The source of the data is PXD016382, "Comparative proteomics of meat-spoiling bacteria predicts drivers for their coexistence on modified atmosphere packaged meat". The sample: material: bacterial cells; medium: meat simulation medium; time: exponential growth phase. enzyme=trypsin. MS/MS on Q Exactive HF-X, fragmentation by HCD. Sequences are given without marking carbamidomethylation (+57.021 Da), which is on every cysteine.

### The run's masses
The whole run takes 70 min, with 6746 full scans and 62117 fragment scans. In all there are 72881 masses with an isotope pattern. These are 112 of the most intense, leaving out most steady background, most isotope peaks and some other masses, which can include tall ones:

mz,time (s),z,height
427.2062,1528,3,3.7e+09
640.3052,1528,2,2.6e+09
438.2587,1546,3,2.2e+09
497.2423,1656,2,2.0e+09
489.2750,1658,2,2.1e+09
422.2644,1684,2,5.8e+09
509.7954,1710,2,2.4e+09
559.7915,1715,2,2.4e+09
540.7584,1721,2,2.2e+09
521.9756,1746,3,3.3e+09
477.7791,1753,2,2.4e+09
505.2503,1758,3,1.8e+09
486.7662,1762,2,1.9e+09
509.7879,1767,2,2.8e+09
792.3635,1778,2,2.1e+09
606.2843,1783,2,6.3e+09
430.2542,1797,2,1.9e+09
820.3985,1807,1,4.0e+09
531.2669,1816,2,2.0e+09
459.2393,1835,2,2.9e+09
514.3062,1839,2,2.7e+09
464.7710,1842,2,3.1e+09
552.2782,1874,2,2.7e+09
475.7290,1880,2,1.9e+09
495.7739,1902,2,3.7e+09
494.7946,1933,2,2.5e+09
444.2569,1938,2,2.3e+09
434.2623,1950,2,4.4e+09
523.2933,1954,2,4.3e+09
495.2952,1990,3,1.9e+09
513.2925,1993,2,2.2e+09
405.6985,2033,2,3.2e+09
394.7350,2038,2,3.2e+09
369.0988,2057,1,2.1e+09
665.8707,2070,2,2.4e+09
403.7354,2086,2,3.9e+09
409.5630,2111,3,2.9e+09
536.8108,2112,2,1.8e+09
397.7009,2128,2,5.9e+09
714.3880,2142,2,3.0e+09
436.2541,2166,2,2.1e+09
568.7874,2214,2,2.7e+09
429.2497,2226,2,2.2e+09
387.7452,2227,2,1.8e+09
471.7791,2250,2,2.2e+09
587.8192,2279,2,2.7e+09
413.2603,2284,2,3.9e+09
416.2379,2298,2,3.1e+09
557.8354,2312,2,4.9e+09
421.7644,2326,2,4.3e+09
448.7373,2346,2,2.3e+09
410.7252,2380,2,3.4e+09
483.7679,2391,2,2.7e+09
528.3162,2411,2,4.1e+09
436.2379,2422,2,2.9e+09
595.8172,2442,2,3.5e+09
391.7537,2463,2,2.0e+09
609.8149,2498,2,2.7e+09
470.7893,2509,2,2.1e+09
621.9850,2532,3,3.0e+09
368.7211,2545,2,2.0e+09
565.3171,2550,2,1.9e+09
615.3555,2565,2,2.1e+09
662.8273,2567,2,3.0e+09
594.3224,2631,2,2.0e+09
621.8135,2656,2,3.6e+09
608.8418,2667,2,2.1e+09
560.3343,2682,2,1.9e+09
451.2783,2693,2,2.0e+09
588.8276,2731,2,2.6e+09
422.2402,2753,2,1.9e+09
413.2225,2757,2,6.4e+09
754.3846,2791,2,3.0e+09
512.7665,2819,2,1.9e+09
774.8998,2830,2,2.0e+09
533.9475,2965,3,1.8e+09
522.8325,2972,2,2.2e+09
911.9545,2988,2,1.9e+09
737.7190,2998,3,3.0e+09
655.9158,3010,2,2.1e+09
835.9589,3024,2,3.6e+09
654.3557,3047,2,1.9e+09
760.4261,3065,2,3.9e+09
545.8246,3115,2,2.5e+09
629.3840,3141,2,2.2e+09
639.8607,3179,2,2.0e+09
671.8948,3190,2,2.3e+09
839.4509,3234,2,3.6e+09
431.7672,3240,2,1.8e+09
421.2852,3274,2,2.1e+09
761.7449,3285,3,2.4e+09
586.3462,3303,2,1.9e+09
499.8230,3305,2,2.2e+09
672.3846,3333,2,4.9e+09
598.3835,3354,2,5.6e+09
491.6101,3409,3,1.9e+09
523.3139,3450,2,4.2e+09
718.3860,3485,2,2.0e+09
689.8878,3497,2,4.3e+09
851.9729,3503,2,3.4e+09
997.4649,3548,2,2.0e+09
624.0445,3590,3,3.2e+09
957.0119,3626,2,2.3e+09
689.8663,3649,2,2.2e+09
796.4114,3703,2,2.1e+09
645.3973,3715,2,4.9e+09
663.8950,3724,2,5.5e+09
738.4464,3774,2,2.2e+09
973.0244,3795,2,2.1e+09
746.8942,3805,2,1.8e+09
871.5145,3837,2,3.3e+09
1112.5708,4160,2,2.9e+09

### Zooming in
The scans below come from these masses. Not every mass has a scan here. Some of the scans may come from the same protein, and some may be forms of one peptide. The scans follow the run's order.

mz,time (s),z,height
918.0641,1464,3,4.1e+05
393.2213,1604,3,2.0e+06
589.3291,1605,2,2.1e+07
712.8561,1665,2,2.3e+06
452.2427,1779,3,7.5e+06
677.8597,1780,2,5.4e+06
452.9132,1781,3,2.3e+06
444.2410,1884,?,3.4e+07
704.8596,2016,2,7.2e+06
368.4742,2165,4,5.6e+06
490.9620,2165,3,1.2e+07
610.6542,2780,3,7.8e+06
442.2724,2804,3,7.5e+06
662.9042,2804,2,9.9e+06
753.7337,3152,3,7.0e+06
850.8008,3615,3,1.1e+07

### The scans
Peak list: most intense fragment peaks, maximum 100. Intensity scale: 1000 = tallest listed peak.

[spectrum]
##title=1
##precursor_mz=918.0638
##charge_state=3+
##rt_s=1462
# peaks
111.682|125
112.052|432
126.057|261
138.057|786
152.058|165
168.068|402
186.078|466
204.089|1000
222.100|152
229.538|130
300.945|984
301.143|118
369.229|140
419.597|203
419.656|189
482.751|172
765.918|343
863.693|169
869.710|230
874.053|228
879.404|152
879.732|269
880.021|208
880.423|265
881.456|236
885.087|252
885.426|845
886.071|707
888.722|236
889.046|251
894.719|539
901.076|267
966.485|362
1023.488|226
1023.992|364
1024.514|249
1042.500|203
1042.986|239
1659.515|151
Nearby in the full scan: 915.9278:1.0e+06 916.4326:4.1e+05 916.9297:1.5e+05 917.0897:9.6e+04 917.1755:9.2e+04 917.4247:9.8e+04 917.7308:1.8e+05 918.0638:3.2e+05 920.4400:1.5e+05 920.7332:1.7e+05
Labelled peaks: no ion series assigned
Plausible peptides: not identified

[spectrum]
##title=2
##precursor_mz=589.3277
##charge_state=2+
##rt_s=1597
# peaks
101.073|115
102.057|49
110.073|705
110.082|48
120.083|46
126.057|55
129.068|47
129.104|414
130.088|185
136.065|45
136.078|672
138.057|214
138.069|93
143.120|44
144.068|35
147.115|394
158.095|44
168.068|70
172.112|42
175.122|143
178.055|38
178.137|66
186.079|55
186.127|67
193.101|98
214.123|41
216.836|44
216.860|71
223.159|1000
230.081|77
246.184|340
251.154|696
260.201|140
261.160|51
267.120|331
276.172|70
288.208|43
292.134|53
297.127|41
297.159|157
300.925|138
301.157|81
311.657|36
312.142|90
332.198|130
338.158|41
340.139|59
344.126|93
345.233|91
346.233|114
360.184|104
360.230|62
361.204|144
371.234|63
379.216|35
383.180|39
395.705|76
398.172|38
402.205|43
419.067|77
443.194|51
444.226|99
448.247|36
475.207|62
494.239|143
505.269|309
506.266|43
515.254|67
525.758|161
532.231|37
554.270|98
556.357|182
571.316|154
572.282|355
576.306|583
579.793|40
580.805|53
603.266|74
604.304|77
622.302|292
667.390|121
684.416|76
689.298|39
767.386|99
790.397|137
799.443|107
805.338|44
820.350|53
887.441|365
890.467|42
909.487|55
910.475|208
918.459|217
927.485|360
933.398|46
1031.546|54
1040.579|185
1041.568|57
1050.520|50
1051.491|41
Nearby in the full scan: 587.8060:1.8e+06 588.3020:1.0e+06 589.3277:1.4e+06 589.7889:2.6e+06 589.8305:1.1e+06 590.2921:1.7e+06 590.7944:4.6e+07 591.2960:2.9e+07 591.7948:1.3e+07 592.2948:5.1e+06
Labelled peaks: 147.115 -> y1 +K | 260.201 -> y2 +I | 556.357 -> y5 +PAQ | 684.416 -> y6 +Q | 799.443 -> y7 +D | 1040.579 -> y9 +IQ | 251.154 -> b2 +HI | 379.216 -> b3 +Q | 494.239 -> b4 +D | 622.302 -> b5 +Q | 311.657 -> b5++ | 360.184 -> b6++ +P | 790.397 -> b7 +A | 395.705 -> b7++ | 918.459 -> b8 +Q | 1031.546 -> b9 +I | 129.104 -> y1-H2O | 130.088 -> y1-NH3 | 371.234 -> y3-NH3 | 667.390 -> y6-NH3 | 909.487 -> y8-H2O | 910.475 -> y8-NH3 | 361.204 -> b3-H2O | 223.159 -> a2 | 890.467 -> a8 | 297.159 -> internal QPA | 101.073 -> Imm-Q | 110.073 -> Imm-H
Plausible peptides:
- HIQDQPAQIK (prob. 99%)
From: Ribonuclease HIII (rnhC, A0AAW8RFX8)

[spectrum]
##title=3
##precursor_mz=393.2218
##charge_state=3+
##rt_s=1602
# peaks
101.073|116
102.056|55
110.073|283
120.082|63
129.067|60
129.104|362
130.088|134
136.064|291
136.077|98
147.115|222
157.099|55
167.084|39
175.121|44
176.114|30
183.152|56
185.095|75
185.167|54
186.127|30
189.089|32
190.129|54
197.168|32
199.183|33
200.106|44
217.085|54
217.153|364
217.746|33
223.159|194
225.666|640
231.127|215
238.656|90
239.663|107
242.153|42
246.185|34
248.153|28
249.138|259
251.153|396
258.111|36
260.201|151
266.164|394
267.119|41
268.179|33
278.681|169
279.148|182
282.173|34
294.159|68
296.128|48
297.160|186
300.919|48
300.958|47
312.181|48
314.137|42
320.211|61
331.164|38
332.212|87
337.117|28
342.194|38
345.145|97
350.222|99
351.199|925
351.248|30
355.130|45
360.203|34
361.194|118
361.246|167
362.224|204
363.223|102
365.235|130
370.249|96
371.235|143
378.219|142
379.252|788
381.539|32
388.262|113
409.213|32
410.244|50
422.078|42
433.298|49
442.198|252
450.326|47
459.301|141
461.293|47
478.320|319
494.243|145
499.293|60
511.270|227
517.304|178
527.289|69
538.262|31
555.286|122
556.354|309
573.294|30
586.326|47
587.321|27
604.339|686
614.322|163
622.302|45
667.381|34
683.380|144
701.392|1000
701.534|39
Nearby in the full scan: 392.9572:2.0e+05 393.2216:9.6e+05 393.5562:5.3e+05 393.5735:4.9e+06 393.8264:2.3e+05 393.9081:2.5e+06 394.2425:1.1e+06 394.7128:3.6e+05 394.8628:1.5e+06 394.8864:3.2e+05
The same neutral mass as scan 2, in a different charge state and at about the same time. The peaks in common include that scan's b2, b4, b5, y1, y2 and y5.
Labelled peaks: 147.115 -> y1 +K | 260.201 -> y2 +I | 388.262 -> y3 +Q | 459.301 -> y4 +A | 556.354 -> y5 +P | 278.681 -> y5++ | 251.153 -> b2 +HI | 494.243 -> b4 +QD | 622.302 -> b5 +Q | 129.104 -> y1-H2O | 130.088 -> y1-NH3 | 370.249 -> y3-H2O | 371.235 -> y3-NH3 | 667.381 -> y6-NH3 | 223.159 -> a2 | 101.073 -> Imm-Q | 110.073 -> Imm-H
Plausible peptides:
- HIQDQPAQIK (prob. 99%)
From: Ribonuclease HIII (rnhC, A0AAW8RFX8)
Looks chimeric with: KHIVPSEQLK (3+), giving 266.164 -> b2 | 379.252 -> b3 | 478.320 -> b4 | 517.304 -> y4 | 604.339 -> y5 | 701.392 -> y6

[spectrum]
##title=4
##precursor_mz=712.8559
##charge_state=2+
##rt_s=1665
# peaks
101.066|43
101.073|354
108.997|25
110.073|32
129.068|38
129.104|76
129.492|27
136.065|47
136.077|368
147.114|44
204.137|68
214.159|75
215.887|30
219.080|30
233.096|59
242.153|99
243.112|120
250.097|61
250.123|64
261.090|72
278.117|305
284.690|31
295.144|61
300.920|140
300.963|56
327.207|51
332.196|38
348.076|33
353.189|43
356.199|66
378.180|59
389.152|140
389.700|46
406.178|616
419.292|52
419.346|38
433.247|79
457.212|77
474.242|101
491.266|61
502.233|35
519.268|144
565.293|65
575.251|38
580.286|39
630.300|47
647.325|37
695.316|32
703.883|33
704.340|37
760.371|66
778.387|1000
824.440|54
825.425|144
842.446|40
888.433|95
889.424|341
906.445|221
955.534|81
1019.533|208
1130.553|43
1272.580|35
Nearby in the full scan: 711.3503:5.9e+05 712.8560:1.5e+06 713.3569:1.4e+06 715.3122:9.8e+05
Labelled peaks: 147.114 -> y1 +K | 204.137 -> y2 +G | 332.196 -> y3 +Q | 433.247 -> y4 +T | 580.286 -> y5 +M(+15.99) | 778.387 -> y7 +PT | 389.700 -> y7++ | 906.445 -> y8 +Q | 1019.533 -> y9 +I | 278.117 -> b2 +YN | 406.178 -> b3 +Q | 519.268 -> b4 +I | 647.325 -> b5 +Q | 129.104 -> y1-H2O | 760.371 -> y7-H2O | 842.446 -> y8-CH4SO | 888.433 -> y8-H2O | 889.424 -> y8-NH3 | 955.534 -> y9-CH4SO | 565.293 -> y10-H2O++ | 261.090 -> b2-NH3 | 389.152 -> b3-NH3 | 502.233 -> b4-NH3 | 630.300 -> b5-NH3 | 250.123 -> a2 | 378.180 -> a3 | 491.266 -> a4 | 704.340 -> precursor-NH3++ | 214.159 -> internal QI-CO | 242.153 -> internal QI | 243.112 -> internal NQ | 356.199 -> internal NQI | 101.073 -> Imm-Q | 136.077 -> Imm-Y
Plausible peptides:
- YNQIQPTM(+15.99)TQGK (prob. 99%)
From: Ribonuclease HIII (rnhC, A0AAW8RFX8)

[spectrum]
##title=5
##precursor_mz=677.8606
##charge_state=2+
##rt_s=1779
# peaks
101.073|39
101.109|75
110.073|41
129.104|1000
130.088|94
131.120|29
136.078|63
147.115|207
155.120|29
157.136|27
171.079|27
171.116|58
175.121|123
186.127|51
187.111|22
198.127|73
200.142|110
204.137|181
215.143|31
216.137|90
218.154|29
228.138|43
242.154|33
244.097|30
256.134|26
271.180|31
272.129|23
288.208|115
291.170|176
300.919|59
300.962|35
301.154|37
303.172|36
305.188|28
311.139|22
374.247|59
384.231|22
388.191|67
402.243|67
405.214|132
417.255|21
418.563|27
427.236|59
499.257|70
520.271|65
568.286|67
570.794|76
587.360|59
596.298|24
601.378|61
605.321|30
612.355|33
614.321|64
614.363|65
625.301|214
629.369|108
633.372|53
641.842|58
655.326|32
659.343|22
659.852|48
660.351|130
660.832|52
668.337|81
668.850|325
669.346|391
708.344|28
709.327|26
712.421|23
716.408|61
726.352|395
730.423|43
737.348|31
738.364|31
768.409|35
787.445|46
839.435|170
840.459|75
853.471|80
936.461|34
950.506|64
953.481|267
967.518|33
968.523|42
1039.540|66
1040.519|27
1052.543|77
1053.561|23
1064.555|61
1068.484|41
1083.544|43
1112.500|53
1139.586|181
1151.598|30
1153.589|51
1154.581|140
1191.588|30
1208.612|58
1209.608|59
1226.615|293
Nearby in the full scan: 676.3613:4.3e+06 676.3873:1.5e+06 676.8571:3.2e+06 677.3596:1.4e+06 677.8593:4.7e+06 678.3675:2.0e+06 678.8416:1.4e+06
Labelled peaks: 147.115 -> y1 +K | 204.137 -> y2 +G | 291.170 -> y3 +S | 405.214 -> y4 +N | 568.286 -> y5 +Y | 625.301 -> y6 +G | 726.352 -> y7 +T | 839.435 -> y8 +I | 953.481 -> y9 +N | 1052.543 -> y10 +V | 1139.586 -> y11 +S | 1226.615 -> y12 +S | 216.137 -> b2 +KS | 303.172 -> b3 +S | 402.243 -> b4 +V | 629.369 -> b6 +NI | 730.423 -> b7 +T | 787.445 -> b8 +G | 950.506 -> b9 +Y | 1064.555 -> b10 +N | 1151.598 -> b11 +S | 1208.612 -> b12 +G | 129.104 -> y1-H2O | 130.088 -> y1-NH3 | 186.127 -> y2-H2O | 187.111 -> y2-NH3 | 388.191 -> y4-NH3 | 708.344 -> y7-H2O | 709.327 -> y7-NH3 | 936.461 -> y9-NH3 | 198.127 -> b2-H2O | 384.231 -> b4-H2O | 499.257 -> b5-NH3 | 1191.588 -> b12-NH3 | 596.298 -> b12-NH3++ | 101.109 -> a1 | 374.247 -> a4 | 601.378 -> a6 | 668.850 -> precursor-H2O++ | 669.346 -> precursor-NH3++ | 200.142 -> internal NI-CO | 215.143 -> internal IT | 228.138 -> internal NI | 301.154 -> internal SVN | 136.078 -> Imm-Y | 1209.608 -> b12 isotope
Plausible peptides:
- KSSVNITGYNSGK (prob. 99%)
From: Ribonuclease HIII (rnhC, A0AAW8RFX8)

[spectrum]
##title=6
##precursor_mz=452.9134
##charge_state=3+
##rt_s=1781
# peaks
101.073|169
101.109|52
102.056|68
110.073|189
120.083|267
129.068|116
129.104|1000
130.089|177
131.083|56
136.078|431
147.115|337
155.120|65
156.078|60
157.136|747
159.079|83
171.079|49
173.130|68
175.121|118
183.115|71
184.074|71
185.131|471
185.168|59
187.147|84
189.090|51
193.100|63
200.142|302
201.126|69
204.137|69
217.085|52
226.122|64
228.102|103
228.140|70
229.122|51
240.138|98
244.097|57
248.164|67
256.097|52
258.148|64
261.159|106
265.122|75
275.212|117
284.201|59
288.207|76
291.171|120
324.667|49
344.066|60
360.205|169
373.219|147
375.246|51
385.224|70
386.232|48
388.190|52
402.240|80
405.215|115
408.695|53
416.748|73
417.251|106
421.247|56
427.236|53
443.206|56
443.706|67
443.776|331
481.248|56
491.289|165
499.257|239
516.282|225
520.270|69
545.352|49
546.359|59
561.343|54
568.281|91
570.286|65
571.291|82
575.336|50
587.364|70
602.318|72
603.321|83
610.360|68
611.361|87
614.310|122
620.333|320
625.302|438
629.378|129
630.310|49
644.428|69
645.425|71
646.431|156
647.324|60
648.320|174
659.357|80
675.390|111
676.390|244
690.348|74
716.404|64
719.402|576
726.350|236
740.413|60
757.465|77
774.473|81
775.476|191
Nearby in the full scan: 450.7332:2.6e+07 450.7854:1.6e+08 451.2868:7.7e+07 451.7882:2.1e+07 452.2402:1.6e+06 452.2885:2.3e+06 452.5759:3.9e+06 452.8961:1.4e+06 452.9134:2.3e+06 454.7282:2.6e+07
Labelled peaks: 147.115 -> y1 +K | 204.137 -> y2 +G | 291.171 -> y3 +S | 405.215 -> y4 +N | 568.281 -> y5 +Y | 625.302 -> y6 +G | 726.350 -> y7 +T | 402.240 -> b4 | 516.282 -> b5 +N | 129.104 -> y1-H2O | 130.089 -> y1-NH3 | 388.190 -> y4-NH3 | 499.257 -> b5-NH3 | 611.361 -> b6-H2O | 385.224 -> b8-H2O++ | 101.109 -> a1 | 136.078 -> Imm-Y
Plausible peptides:
- KSSVNITGYNSGK via the M+2 peak (prob. 99%)
From: Ribonuclease HIII (rnhC, A0AAW8RFX8)

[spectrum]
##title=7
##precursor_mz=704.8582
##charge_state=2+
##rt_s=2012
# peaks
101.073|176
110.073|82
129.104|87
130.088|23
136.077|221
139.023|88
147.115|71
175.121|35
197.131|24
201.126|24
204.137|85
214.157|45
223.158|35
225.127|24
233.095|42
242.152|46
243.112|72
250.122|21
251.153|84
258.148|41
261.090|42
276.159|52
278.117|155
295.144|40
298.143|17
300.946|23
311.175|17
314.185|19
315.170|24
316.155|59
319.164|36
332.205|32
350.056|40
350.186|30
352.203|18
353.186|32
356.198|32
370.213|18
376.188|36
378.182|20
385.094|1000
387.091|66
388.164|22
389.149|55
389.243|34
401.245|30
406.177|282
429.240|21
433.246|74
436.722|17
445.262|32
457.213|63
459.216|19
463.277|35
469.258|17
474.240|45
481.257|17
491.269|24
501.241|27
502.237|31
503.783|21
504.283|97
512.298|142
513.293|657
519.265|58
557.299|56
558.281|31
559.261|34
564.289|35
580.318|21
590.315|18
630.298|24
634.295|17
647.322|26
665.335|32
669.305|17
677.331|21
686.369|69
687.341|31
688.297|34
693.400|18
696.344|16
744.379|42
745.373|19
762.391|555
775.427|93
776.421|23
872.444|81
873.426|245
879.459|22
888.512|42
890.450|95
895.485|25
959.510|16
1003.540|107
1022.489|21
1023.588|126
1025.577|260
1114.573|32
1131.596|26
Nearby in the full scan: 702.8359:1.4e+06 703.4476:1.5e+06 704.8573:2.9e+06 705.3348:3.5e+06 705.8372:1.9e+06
Compared with scan 4, this peptide measures about 16.00 Da lighter. The peaks in common include scan 4's b2, b3, b4, b5, y1, y2 and y4. Shifted by that mass: that scan's y5 to 564.289, y7 to 762.391, y8 to 890.450, y9 to 1003.540.
Labelled peaks: 147.115 -> y1 +K | 204.137 -> y2 +G | 433.246 -> y4 +TQ | 564.289 -> y5 +M | 665.335 -> y6 +T | 762.391 -> y7 +P | 890.450 -> y8 +Q | 1003.540 -> y9 +I | 1131.596 -> y10 +Q | 278.117 -> b2 +YN | 406.177 -> b3 +Q | 519.265 -> b4 +I | 647.322 -> b5 +Q | 744.379 -> b6 +P | 129.104 -> y1-H2O | 130.088 -> y1-NH3 | 314.185 -> y3-H2O | 315.170 -> y3-NH3 | 745.373 -> y7-NH3 | 872.444 -> y8-H2O | 873.426 -> y8-NH3 | 436.722 -> y8-H2O++ | 1114.573 -> y10-NH3 | 557.299 -> y10-H2O++ | 261.090 -> b2-NH3 | 388.164 -> b3-H2O | 389.149 -> b3-NH3 | 502.237 -> b4-NH3 | 630.298 -> b5-NH3 | 250.122 -> a2 | 378.182 -> a3 | 491.269 -> a4 | 696.344 -> precursor-NH3++ | 356.198 -> internal NQI | 370.213 -> internal QIQ | 559.261 -> internal PTMTQ | 101.073 -> Imm-Q | 136.077 -> Imm-Y
Plausible peptides:
- YNQIQPTMTQGK (prob. 99%)
From: Ribonuclease HIII (rnhC, A0AAW8RFX8)

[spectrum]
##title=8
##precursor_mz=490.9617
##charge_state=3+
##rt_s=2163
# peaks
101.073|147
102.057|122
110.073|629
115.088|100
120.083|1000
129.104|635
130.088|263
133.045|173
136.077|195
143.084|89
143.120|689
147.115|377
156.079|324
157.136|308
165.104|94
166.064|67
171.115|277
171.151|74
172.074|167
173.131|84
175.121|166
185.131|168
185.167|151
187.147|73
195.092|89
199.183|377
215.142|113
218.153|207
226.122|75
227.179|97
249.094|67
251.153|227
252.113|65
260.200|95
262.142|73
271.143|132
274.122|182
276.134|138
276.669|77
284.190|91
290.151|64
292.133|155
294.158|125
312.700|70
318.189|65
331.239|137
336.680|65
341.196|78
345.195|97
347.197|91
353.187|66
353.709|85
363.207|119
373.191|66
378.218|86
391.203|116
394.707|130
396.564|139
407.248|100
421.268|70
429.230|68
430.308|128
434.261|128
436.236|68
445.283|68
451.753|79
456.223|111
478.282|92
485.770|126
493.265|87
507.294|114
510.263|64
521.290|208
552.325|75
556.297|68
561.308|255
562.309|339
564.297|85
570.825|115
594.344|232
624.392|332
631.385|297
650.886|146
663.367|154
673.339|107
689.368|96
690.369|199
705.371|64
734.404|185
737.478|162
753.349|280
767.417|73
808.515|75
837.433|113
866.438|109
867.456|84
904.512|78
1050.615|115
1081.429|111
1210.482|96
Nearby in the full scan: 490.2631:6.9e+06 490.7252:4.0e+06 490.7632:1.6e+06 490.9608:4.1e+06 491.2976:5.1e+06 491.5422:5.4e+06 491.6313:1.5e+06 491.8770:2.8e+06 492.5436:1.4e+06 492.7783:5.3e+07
Labelled peaks: 147.115 -> y1 +K | 218.153 -> y2 +A | 331.239 -> y3 +L | 430.308 -> y4 +V | 284.190 -> y5++ +H | 624.392 -> y6 +G | 312.700 -> y6++ | 737.478 -> y7 +L | 808.515 -> y8 +A | 1050.615 -> y10 +NQ | 594.344 -> y11++ +H | 396.564 -> y11+++ | 650.886 -> y12++ +L | 434.261 -> y12+++ | 171.115 -> b2 +AV | 663.367 -> b6 | 734.404 -> b7 +A | 904.512 -> b9 +LG | 521.290 -> b10++ +H | 570.825 -> b11++ +V | 129.104 -> y1-H2O | 130.088 -> y1-NH3 | 562.309 -> b11-NH3++ | 143.120 -> a2 | 294.158 -> internal GHV | 407.248 -> internal LGHV | 101.073 -> Imm-Q | 110.073 -> Imm-H
Plausible peptides:
- AVLHNQALGHVLAK (prob. 99%)
From: Ribonuclease HIII (rnhC, A0AAW8RFX8)

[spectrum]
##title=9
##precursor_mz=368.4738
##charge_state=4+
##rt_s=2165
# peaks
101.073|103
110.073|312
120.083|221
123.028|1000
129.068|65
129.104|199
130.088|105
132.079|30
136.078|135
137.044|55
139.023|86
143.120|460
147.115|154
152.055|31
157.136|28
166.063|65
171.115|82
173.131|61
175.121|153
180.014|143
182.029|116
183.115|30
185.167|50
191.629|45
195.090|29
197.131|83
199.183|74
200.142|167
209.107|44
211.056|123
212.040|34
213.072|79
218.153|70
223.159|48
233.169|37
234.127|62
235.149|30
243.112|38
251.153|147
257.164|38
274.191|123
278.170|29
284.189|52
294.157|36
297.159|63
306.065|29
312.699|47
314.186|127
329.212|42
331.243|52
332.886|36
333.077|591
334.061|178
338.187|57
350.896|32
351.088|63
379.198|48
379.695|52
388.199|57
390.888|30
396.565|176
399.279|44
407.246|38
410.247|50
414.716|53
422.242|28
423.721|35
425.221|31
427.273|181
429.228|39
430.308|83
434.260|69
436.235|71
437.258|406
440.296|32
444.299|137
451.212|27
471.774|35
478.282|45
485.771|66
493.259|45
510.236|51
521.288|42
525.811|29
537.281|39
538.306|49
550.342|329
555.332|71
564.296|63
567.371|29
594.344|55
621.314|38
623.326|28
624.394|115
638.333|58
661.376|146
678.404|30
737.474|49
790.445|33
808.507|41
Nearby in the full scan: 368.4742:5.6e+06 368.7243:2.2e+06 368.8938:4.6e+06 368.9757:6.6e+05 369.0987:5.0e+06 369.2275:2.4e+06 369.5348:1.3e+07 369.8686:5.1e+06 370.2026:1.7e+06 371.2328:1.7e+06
The same neutral mass as scan 8, in a different charge state and at about the same time. Recurring here: that scan's y4, y5++, y6, y6++, y7, y11++, y11+++ and y12+++.
Labelled peaks: 147.115 -> y1 +K | 218.153 -> y2 +A | 430.308 -> y4 +VL | 567.371 -> y5 +H | 284.189 -> y5++ | 624.394 -> y6 +G | 312.699 -> y6++ | 737.474 -> y7 +L | 525.811 -> y10++ +NQA | 594.344 -> y11++ +H | 396.565 -> y11+++ | 434.260 -> y12+++ +L | 171.115 -> b2 +AV | 521.288 -> b10++ | 129.104 -> y1-H2O | 130.088 -> y1-NH3 | 200.142 -> y2-H2O | 550.342 -> y5-NH3 | 143.120 -> a2 | 407.246 -> internal LGHV | 451.212 -> internal HNQA | 493.259 -> internal LHNQ | 101.073 -> Imm-Q | 110.073 -> Imm-H
Plausible peptides:
- AVLHNQALGHVLAK (prob. 99%)
From: Ribonuclease HIII (rnhC, A0AAW8RFX8)
Looks chimeric with: KGQIQIYVR (3+), giving 175.121 -> y1 | 274.191 -> y2 | 314.186 -> b3 | 427.273 -> b4 | 437.258 -> y3 | 555.332 -> b5 | 678.404 -> y5

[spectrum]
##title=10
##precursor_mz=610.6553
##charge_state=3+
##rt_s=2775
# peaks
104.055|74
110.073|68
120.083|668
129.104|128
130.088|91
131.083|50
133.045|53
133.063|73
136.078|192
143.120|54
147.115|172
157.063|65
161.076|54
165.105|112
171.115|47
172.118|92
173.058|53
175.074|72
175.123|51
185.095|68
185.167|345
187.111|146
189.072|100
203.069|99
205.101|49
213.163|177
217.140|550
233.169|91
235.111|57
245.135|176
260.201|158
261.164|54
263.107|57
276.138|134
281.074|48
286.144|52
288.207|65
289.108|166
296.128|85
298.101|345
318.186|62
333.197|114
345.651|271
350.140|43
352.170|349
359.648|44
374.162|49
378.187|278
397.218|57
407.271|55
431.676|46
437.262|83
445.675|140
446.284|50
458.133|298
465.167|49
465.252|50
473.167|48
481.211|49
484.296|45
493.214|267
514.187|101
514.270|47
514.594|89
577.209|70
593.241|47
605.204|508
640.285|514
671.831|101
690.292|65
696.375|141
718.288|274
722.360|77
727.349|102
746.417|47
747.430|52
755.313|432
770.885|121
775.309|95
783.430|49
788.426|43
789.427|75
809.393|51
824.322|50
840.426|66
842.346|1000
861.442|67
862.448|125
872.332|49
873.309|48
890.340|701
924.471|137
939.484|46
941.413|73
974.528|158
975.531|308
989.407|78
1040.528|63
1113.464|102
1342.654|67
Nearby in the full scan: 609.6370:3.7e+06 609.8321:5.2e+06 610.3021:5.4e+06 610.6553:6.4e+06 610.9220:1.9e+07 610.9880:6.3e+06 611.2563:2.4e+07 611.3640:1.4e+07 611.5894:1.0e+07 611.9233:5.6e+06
Labelled peaks: 147.115 -> y1 +K | 333.197 -> y2 +W | 446.284 -> y3 +I | 783.430 -> y6 +EAH | 1040.528 -> y8 +EQ | 1342.654 -> y12 | 671.831 -> y12++ | 809.393 -> y14++ +FQ | 213.163 -> b2 +VL | 129.104 -> y1-H2O | 130.088 -> y1-NH3 | 727.349 -> y13-NH3++ | 185.167 -> a2 | 110.073 -> Imm-H | 120.083 -> Imm-F
Plausible peptides:
- VLFQGSSAEQEAHIWK (prob. 90%)
From: Ribonuclease HIII (rnhC, A0AAW8RFX8)

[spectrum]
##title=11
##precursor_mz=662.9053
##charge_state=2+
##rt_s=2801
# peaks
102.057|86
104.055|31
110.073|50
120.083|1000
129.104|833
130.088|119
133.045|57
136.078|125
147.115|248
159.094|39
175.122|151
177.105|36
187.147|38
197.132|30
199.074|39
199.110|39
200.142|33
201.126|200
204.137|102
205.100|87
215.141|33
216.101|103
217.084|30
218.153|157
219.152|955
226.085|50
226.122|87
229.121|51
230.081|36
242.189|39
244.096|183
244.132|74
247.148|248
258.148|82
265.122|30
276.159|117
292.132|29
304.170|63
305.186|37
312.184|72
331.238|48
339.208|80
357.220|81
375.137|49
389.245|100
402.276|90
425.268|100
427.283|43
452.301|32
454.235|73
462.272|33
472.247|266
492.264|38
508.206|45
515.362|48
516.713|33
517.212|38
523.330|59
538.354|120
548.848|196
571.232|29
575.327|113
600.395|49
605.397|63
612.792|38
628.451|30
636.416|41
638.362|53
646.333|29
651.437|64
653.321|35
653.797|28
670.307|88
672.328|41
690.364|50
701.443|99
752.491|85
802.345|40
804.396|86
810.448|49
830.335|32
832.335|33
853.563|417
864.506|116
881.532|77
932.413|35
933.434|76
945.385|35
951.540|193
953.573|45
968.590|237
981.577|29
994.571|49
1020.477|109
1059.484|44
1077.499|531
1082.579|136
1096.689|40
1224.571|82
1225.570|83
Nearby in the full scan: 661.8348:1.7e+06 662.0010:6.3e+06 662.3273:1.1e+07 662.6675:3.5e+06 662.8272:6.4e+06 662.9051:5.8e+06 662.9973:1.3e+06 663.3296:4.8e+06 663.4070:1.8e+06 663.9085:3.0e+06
Labelled peaks: 147.115 -> y1 +K | 218.153 -> y2 +A | 331.238 -> y3 +I | 402.276 -> y4 +A | 515.362 -> y5 +I | 628.451 -> y6 +I | 853.563 -> y8 +PQ | 427.283 -> y8++ | 968.590 -> y9 +D | 1096.689 -> y10 +K | 548.848 -> y10++ | 229.121 -> b2 +DL | 357.220 -> b3 +K | 472.247 -> b4 +D | 810.448 -> b7 +PQI | 462.272 -> b8++ +I | 994.571 -> b9 +A | 129.104 -> y1-H2O | 130.088 -> y1-NH3 | 200.142 -> y2-H2O | 339.208 -> b3-H2O | 454.235 -> b4-H2O | 201.126 -> a2 | 523.330 -> internal PQIIA | 636.416 -> internal PQIIAI
Plausible peptides:
- DLKDPQIIAIAK (prob. 99%)
From: Ribonuclease HIII (rnhC, A0AAW8RFX8)
Looks chimeric with: VFGSENDWIEK (2+), giving 247.148 -> b2 | 276.159 -> y2 | 304.170 -> b3 | 389.245 -> y3 | 575.327 -> y4 | 804.396 -> y6 | 1020.477 -> y8 | 1077.499 -> y9 | 1224.571 -> y10

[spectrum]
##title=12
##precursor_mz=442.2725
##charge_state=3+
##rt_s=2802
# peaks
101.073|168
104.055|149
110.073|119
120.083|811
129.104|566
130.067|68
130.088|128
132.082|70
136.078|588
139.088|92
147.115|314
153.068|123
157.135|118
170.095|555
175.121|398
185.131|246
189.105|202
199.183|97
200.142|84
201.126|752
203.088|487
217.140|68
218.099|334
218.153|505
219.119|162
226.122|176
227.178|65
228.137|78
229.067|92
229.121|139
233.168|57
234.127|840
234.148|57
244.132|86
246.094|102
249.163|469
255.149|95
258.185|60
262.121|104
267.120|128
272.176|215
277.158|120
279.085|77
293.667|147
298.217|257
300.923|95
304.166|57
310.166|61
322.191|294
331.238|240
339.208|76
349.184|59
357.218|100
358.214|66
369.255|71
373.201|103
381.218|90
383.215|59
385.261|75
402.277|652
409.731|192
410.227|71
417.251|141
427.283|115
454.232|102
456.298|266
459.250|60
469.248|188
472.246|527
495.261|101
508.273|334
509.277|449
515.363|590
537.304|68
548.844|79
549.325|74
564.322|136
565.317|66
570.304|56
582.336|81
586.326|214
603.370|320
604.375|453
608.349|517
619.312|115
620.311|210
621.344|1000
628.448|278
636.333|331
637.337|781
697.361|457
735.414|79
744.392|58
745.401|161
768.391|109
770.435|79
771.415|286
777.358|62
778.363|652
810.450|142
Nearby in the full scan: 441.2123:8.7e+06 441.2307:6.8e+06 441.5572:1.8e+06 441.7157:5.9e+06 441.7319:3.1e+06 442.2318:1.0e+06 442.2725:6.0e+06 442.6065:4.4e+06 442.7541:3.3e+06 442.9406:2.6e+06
Same neutral mass as scan 11, at another charge and at about the same time. Recurring here: scan 11's y1, y2, y3, y4, y5, y6, y8++ and y10++.
Labelled peaks: 147.115 -> y1 +K | 218.153 -> y2 +A | 331.238 -> y3 +I | 402.277 -> y4 +A | 515.363 -> y5 +I | 258.185 -> y5++ | 628.448 -> y6 +I | 427.283 -> y8++ +PQ | 548.844 -> y10++ +KD | 229.121 -> b2 +DL | 357.218 -> b3 +K | 472.246 -> b4 +D | 697.361 -> b6 +PQ | 349.184 -> b6++ | 810.450 -> b7 +I | 129.104 -> y1-H2O | 130.088 -> y1-NH3 | 200.142 -> y2-H2O | 339.208 -> b3-H2O | 454.232 -> b4-H2O | 201.126 -> a2 | 298.217 -> internal IIA | 369.255 -> internal IAIA | 469.248 -> internal KDPQ | 101.073 -> Imm-Q
Plausible peptides:
- DLKDPQIIAIAK (prob. 99%)
From: Ribonuclease HIII (rnhC, A0AAW8RFX8)

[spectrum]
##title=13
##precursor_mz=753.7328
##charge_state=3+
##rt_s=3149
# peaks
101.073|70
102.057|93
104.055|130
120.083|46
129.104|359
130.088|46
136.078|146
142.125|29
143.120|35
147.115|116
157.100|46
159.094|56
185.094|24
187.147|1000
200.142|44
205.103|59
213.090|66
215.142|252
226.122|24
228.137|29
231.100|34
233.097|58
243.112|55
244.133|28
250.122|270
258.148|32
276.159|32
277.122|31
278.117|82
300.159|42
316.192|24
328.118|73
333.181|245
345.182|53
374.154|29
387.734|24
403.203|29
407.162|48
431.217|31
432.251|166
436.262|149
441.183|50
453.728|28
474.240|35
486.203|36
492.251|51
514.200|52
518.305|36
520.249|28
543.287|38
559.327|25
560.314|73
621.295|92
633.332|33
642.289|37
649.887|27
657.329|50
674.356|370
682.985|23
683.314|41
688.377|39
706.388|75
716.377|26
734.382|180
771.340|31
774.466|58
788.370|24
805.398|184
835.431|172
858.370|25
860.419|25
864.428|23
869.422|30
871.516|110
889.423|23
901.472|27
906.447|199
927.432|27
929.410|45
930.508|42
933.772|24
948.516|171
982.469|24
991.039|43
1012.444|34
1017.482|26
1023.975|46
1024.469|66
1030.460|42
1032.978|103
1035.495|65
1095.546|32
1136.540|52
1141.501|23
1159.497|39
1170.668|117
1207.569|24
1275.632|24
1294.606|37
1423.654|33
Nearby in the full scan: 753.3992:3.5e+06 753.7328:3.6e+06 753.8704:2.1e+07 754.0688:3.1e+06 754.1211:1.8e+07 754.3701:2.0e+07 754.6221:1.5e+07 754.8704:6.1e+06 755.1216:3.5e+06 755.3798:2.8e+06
Labelled peaks: 147.115 -> y1 +K | 436.262 -> y4 +FAA | 774.466 -> y8 | 387.734 -> y8++ | 871.516 -> y9 +P | 1170.668 -> y12 +PTT | 649.887 -> y13++ +K | 991.039 -> y18++ | 278.117 -> b2 +NY | 441.183 -> b3 +Y | 129.104 -> y1-H2O | 130.088 -> y1-NH3 | 200.142 -> y2-H2O | 250.122 -> a2 | 101.073 -> Imm-Q | 120.083 -> Imm-F | 136.078 -> Imm-Y
Plausible peptides:
- NYYQDYLKPTTPPGALFAAK via the M+1 peak (prob. 90%)
From: Ribonuclease HIII (rnhC, A0AAW8RFX8)

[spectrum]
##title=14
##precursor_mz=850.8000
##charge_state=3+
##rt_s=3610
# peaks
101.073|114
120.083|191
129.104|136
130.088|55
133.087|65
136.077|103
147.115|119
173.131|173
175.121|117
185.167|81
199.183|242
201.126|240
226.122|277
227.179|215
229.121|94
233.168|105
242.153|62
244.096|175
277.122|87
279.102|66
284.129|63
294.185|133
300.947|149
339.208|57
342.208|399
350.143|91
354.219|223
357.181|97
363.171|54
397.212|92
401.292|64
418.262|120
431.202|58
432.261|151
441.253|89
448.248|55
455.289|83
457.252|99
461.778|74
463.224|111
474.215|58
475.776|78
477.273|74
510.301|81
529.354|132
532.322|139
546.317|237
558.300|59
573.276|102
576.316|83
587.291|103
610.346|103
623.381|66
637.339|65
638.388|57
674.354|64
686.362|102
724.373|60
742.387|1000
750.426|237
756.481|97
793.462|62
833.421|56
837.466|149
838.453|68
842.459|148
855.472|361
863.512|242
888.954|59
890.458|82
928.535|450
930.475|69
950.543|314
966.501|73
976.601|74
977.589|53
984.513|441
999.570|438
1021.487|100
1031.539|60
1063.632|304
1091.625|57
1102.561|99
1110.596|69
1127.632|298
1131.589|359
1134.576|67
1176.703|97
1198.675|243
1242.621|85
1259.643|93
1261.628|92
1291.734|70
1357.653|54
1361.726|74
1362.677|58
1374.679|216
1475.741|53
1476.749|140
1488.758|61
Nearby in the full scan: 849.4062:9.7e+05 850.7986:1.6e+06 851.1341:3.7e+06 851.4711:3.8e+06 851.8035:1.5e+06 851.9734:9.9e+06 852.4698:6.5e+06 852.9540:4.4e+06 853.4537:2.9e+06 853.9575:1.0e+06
Labelled peaks: 147.115 -> y1 +K | 294.185 -> y2 +F | 457.252 -> y3 +Y | 558.300 -> y4 +T | 742.387 -> y6 +PS | 855.472 -> y7 +L | 984.513 -> y8 +E | 1131.589 -> y9 +F | 1259.643 -> y10 +Q | 1374.679 -> y11 +D | 201.126 -> b2 +IS | 950.543 -> b9 | 475.776 -> b9++ | 1063.632 -> b10 +L | 532.322 -> b10++ | 1176.703 -> b11 +I | 1291.734 -> b12 +D | 129.104 -> y1-H2O | 130.088 -> y1-NH3 | 724.373 -> y6-H2O | 837.466 -> y7-H2O | 838.453 -> y7-NH3 | 966.501 -> y8-H2O | 1242.621 -> y10-NH3 | 1357.653 -> y11-NH3 | 173.131 -> a2 | 284.129 -> internal PDA | 342.208 -> internal LID | 354.219 -> internal PQK | 357.181 -> internal IDQ | 397.212 -> internal PDAI | 441.253 -> internal SPQK | 455.289 -> internal ILID | 510.301 -> internal PDAIL | 623.381 -> internal PDAILI | 637.339 -> internal PQKPDA | 101.073 -> Imm-Q | 120.083 -> Imm-F | 136.077 -> Imm-Y
Plausible peptides:
- ISPQKPDAILIDQFELPSTYFK (prob. 99%)
From: Ribonuclease HIII (rnhC, A0AAW8RFX8)

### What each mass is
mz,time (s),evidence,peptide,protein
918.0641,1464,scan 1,unknown,-
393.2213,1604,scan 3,HIQDQPAQIK,rnhC
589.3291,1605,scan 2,HIQDQPAQIK,rnhC
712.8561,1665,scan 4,YNQIQPTM(+15.99)TQGK,rnhC
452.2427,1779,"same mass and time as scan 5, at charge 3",KSSVNITGYNSGK,rnhC
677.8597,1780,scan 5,KSSVNITGYNSGK,rnhC
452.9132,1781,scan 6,KSSVNITGYNSGK via the M+2 peak,rnhC
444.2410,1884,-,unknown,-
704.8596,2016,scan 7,YNQIQPTMTQGK,rnhC
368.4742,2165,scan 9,AVLHNQALGHVLAK,rnhC
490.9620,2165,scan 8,AVLHNQALGHVLAK,rnhC
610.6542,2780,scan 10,VLFQGSSAEQEAHIWK,rnhC
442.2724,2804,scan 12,DLKDPQIIAIAK,rnhC
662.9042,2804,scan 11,DLKDPQIIAIAK,rnhC
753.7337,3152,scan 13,NYYQDYLKPTTPPGALFAAK via the M+1 peak,rnhC
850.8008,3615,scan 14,ISPQKPDAILIDQFELPSTYFK,rnhC

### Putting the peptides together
- Scans 2, 3, 4, 5, 6, 7, 8, 9, 10, 11, 12, 13 and 14: 8 peptides of Ribonuclease HIII (rnhC, A0AAW8RFX8). These scans cover residues 18-66, 137-148, 166-177 and 180-225 of its 312 residues.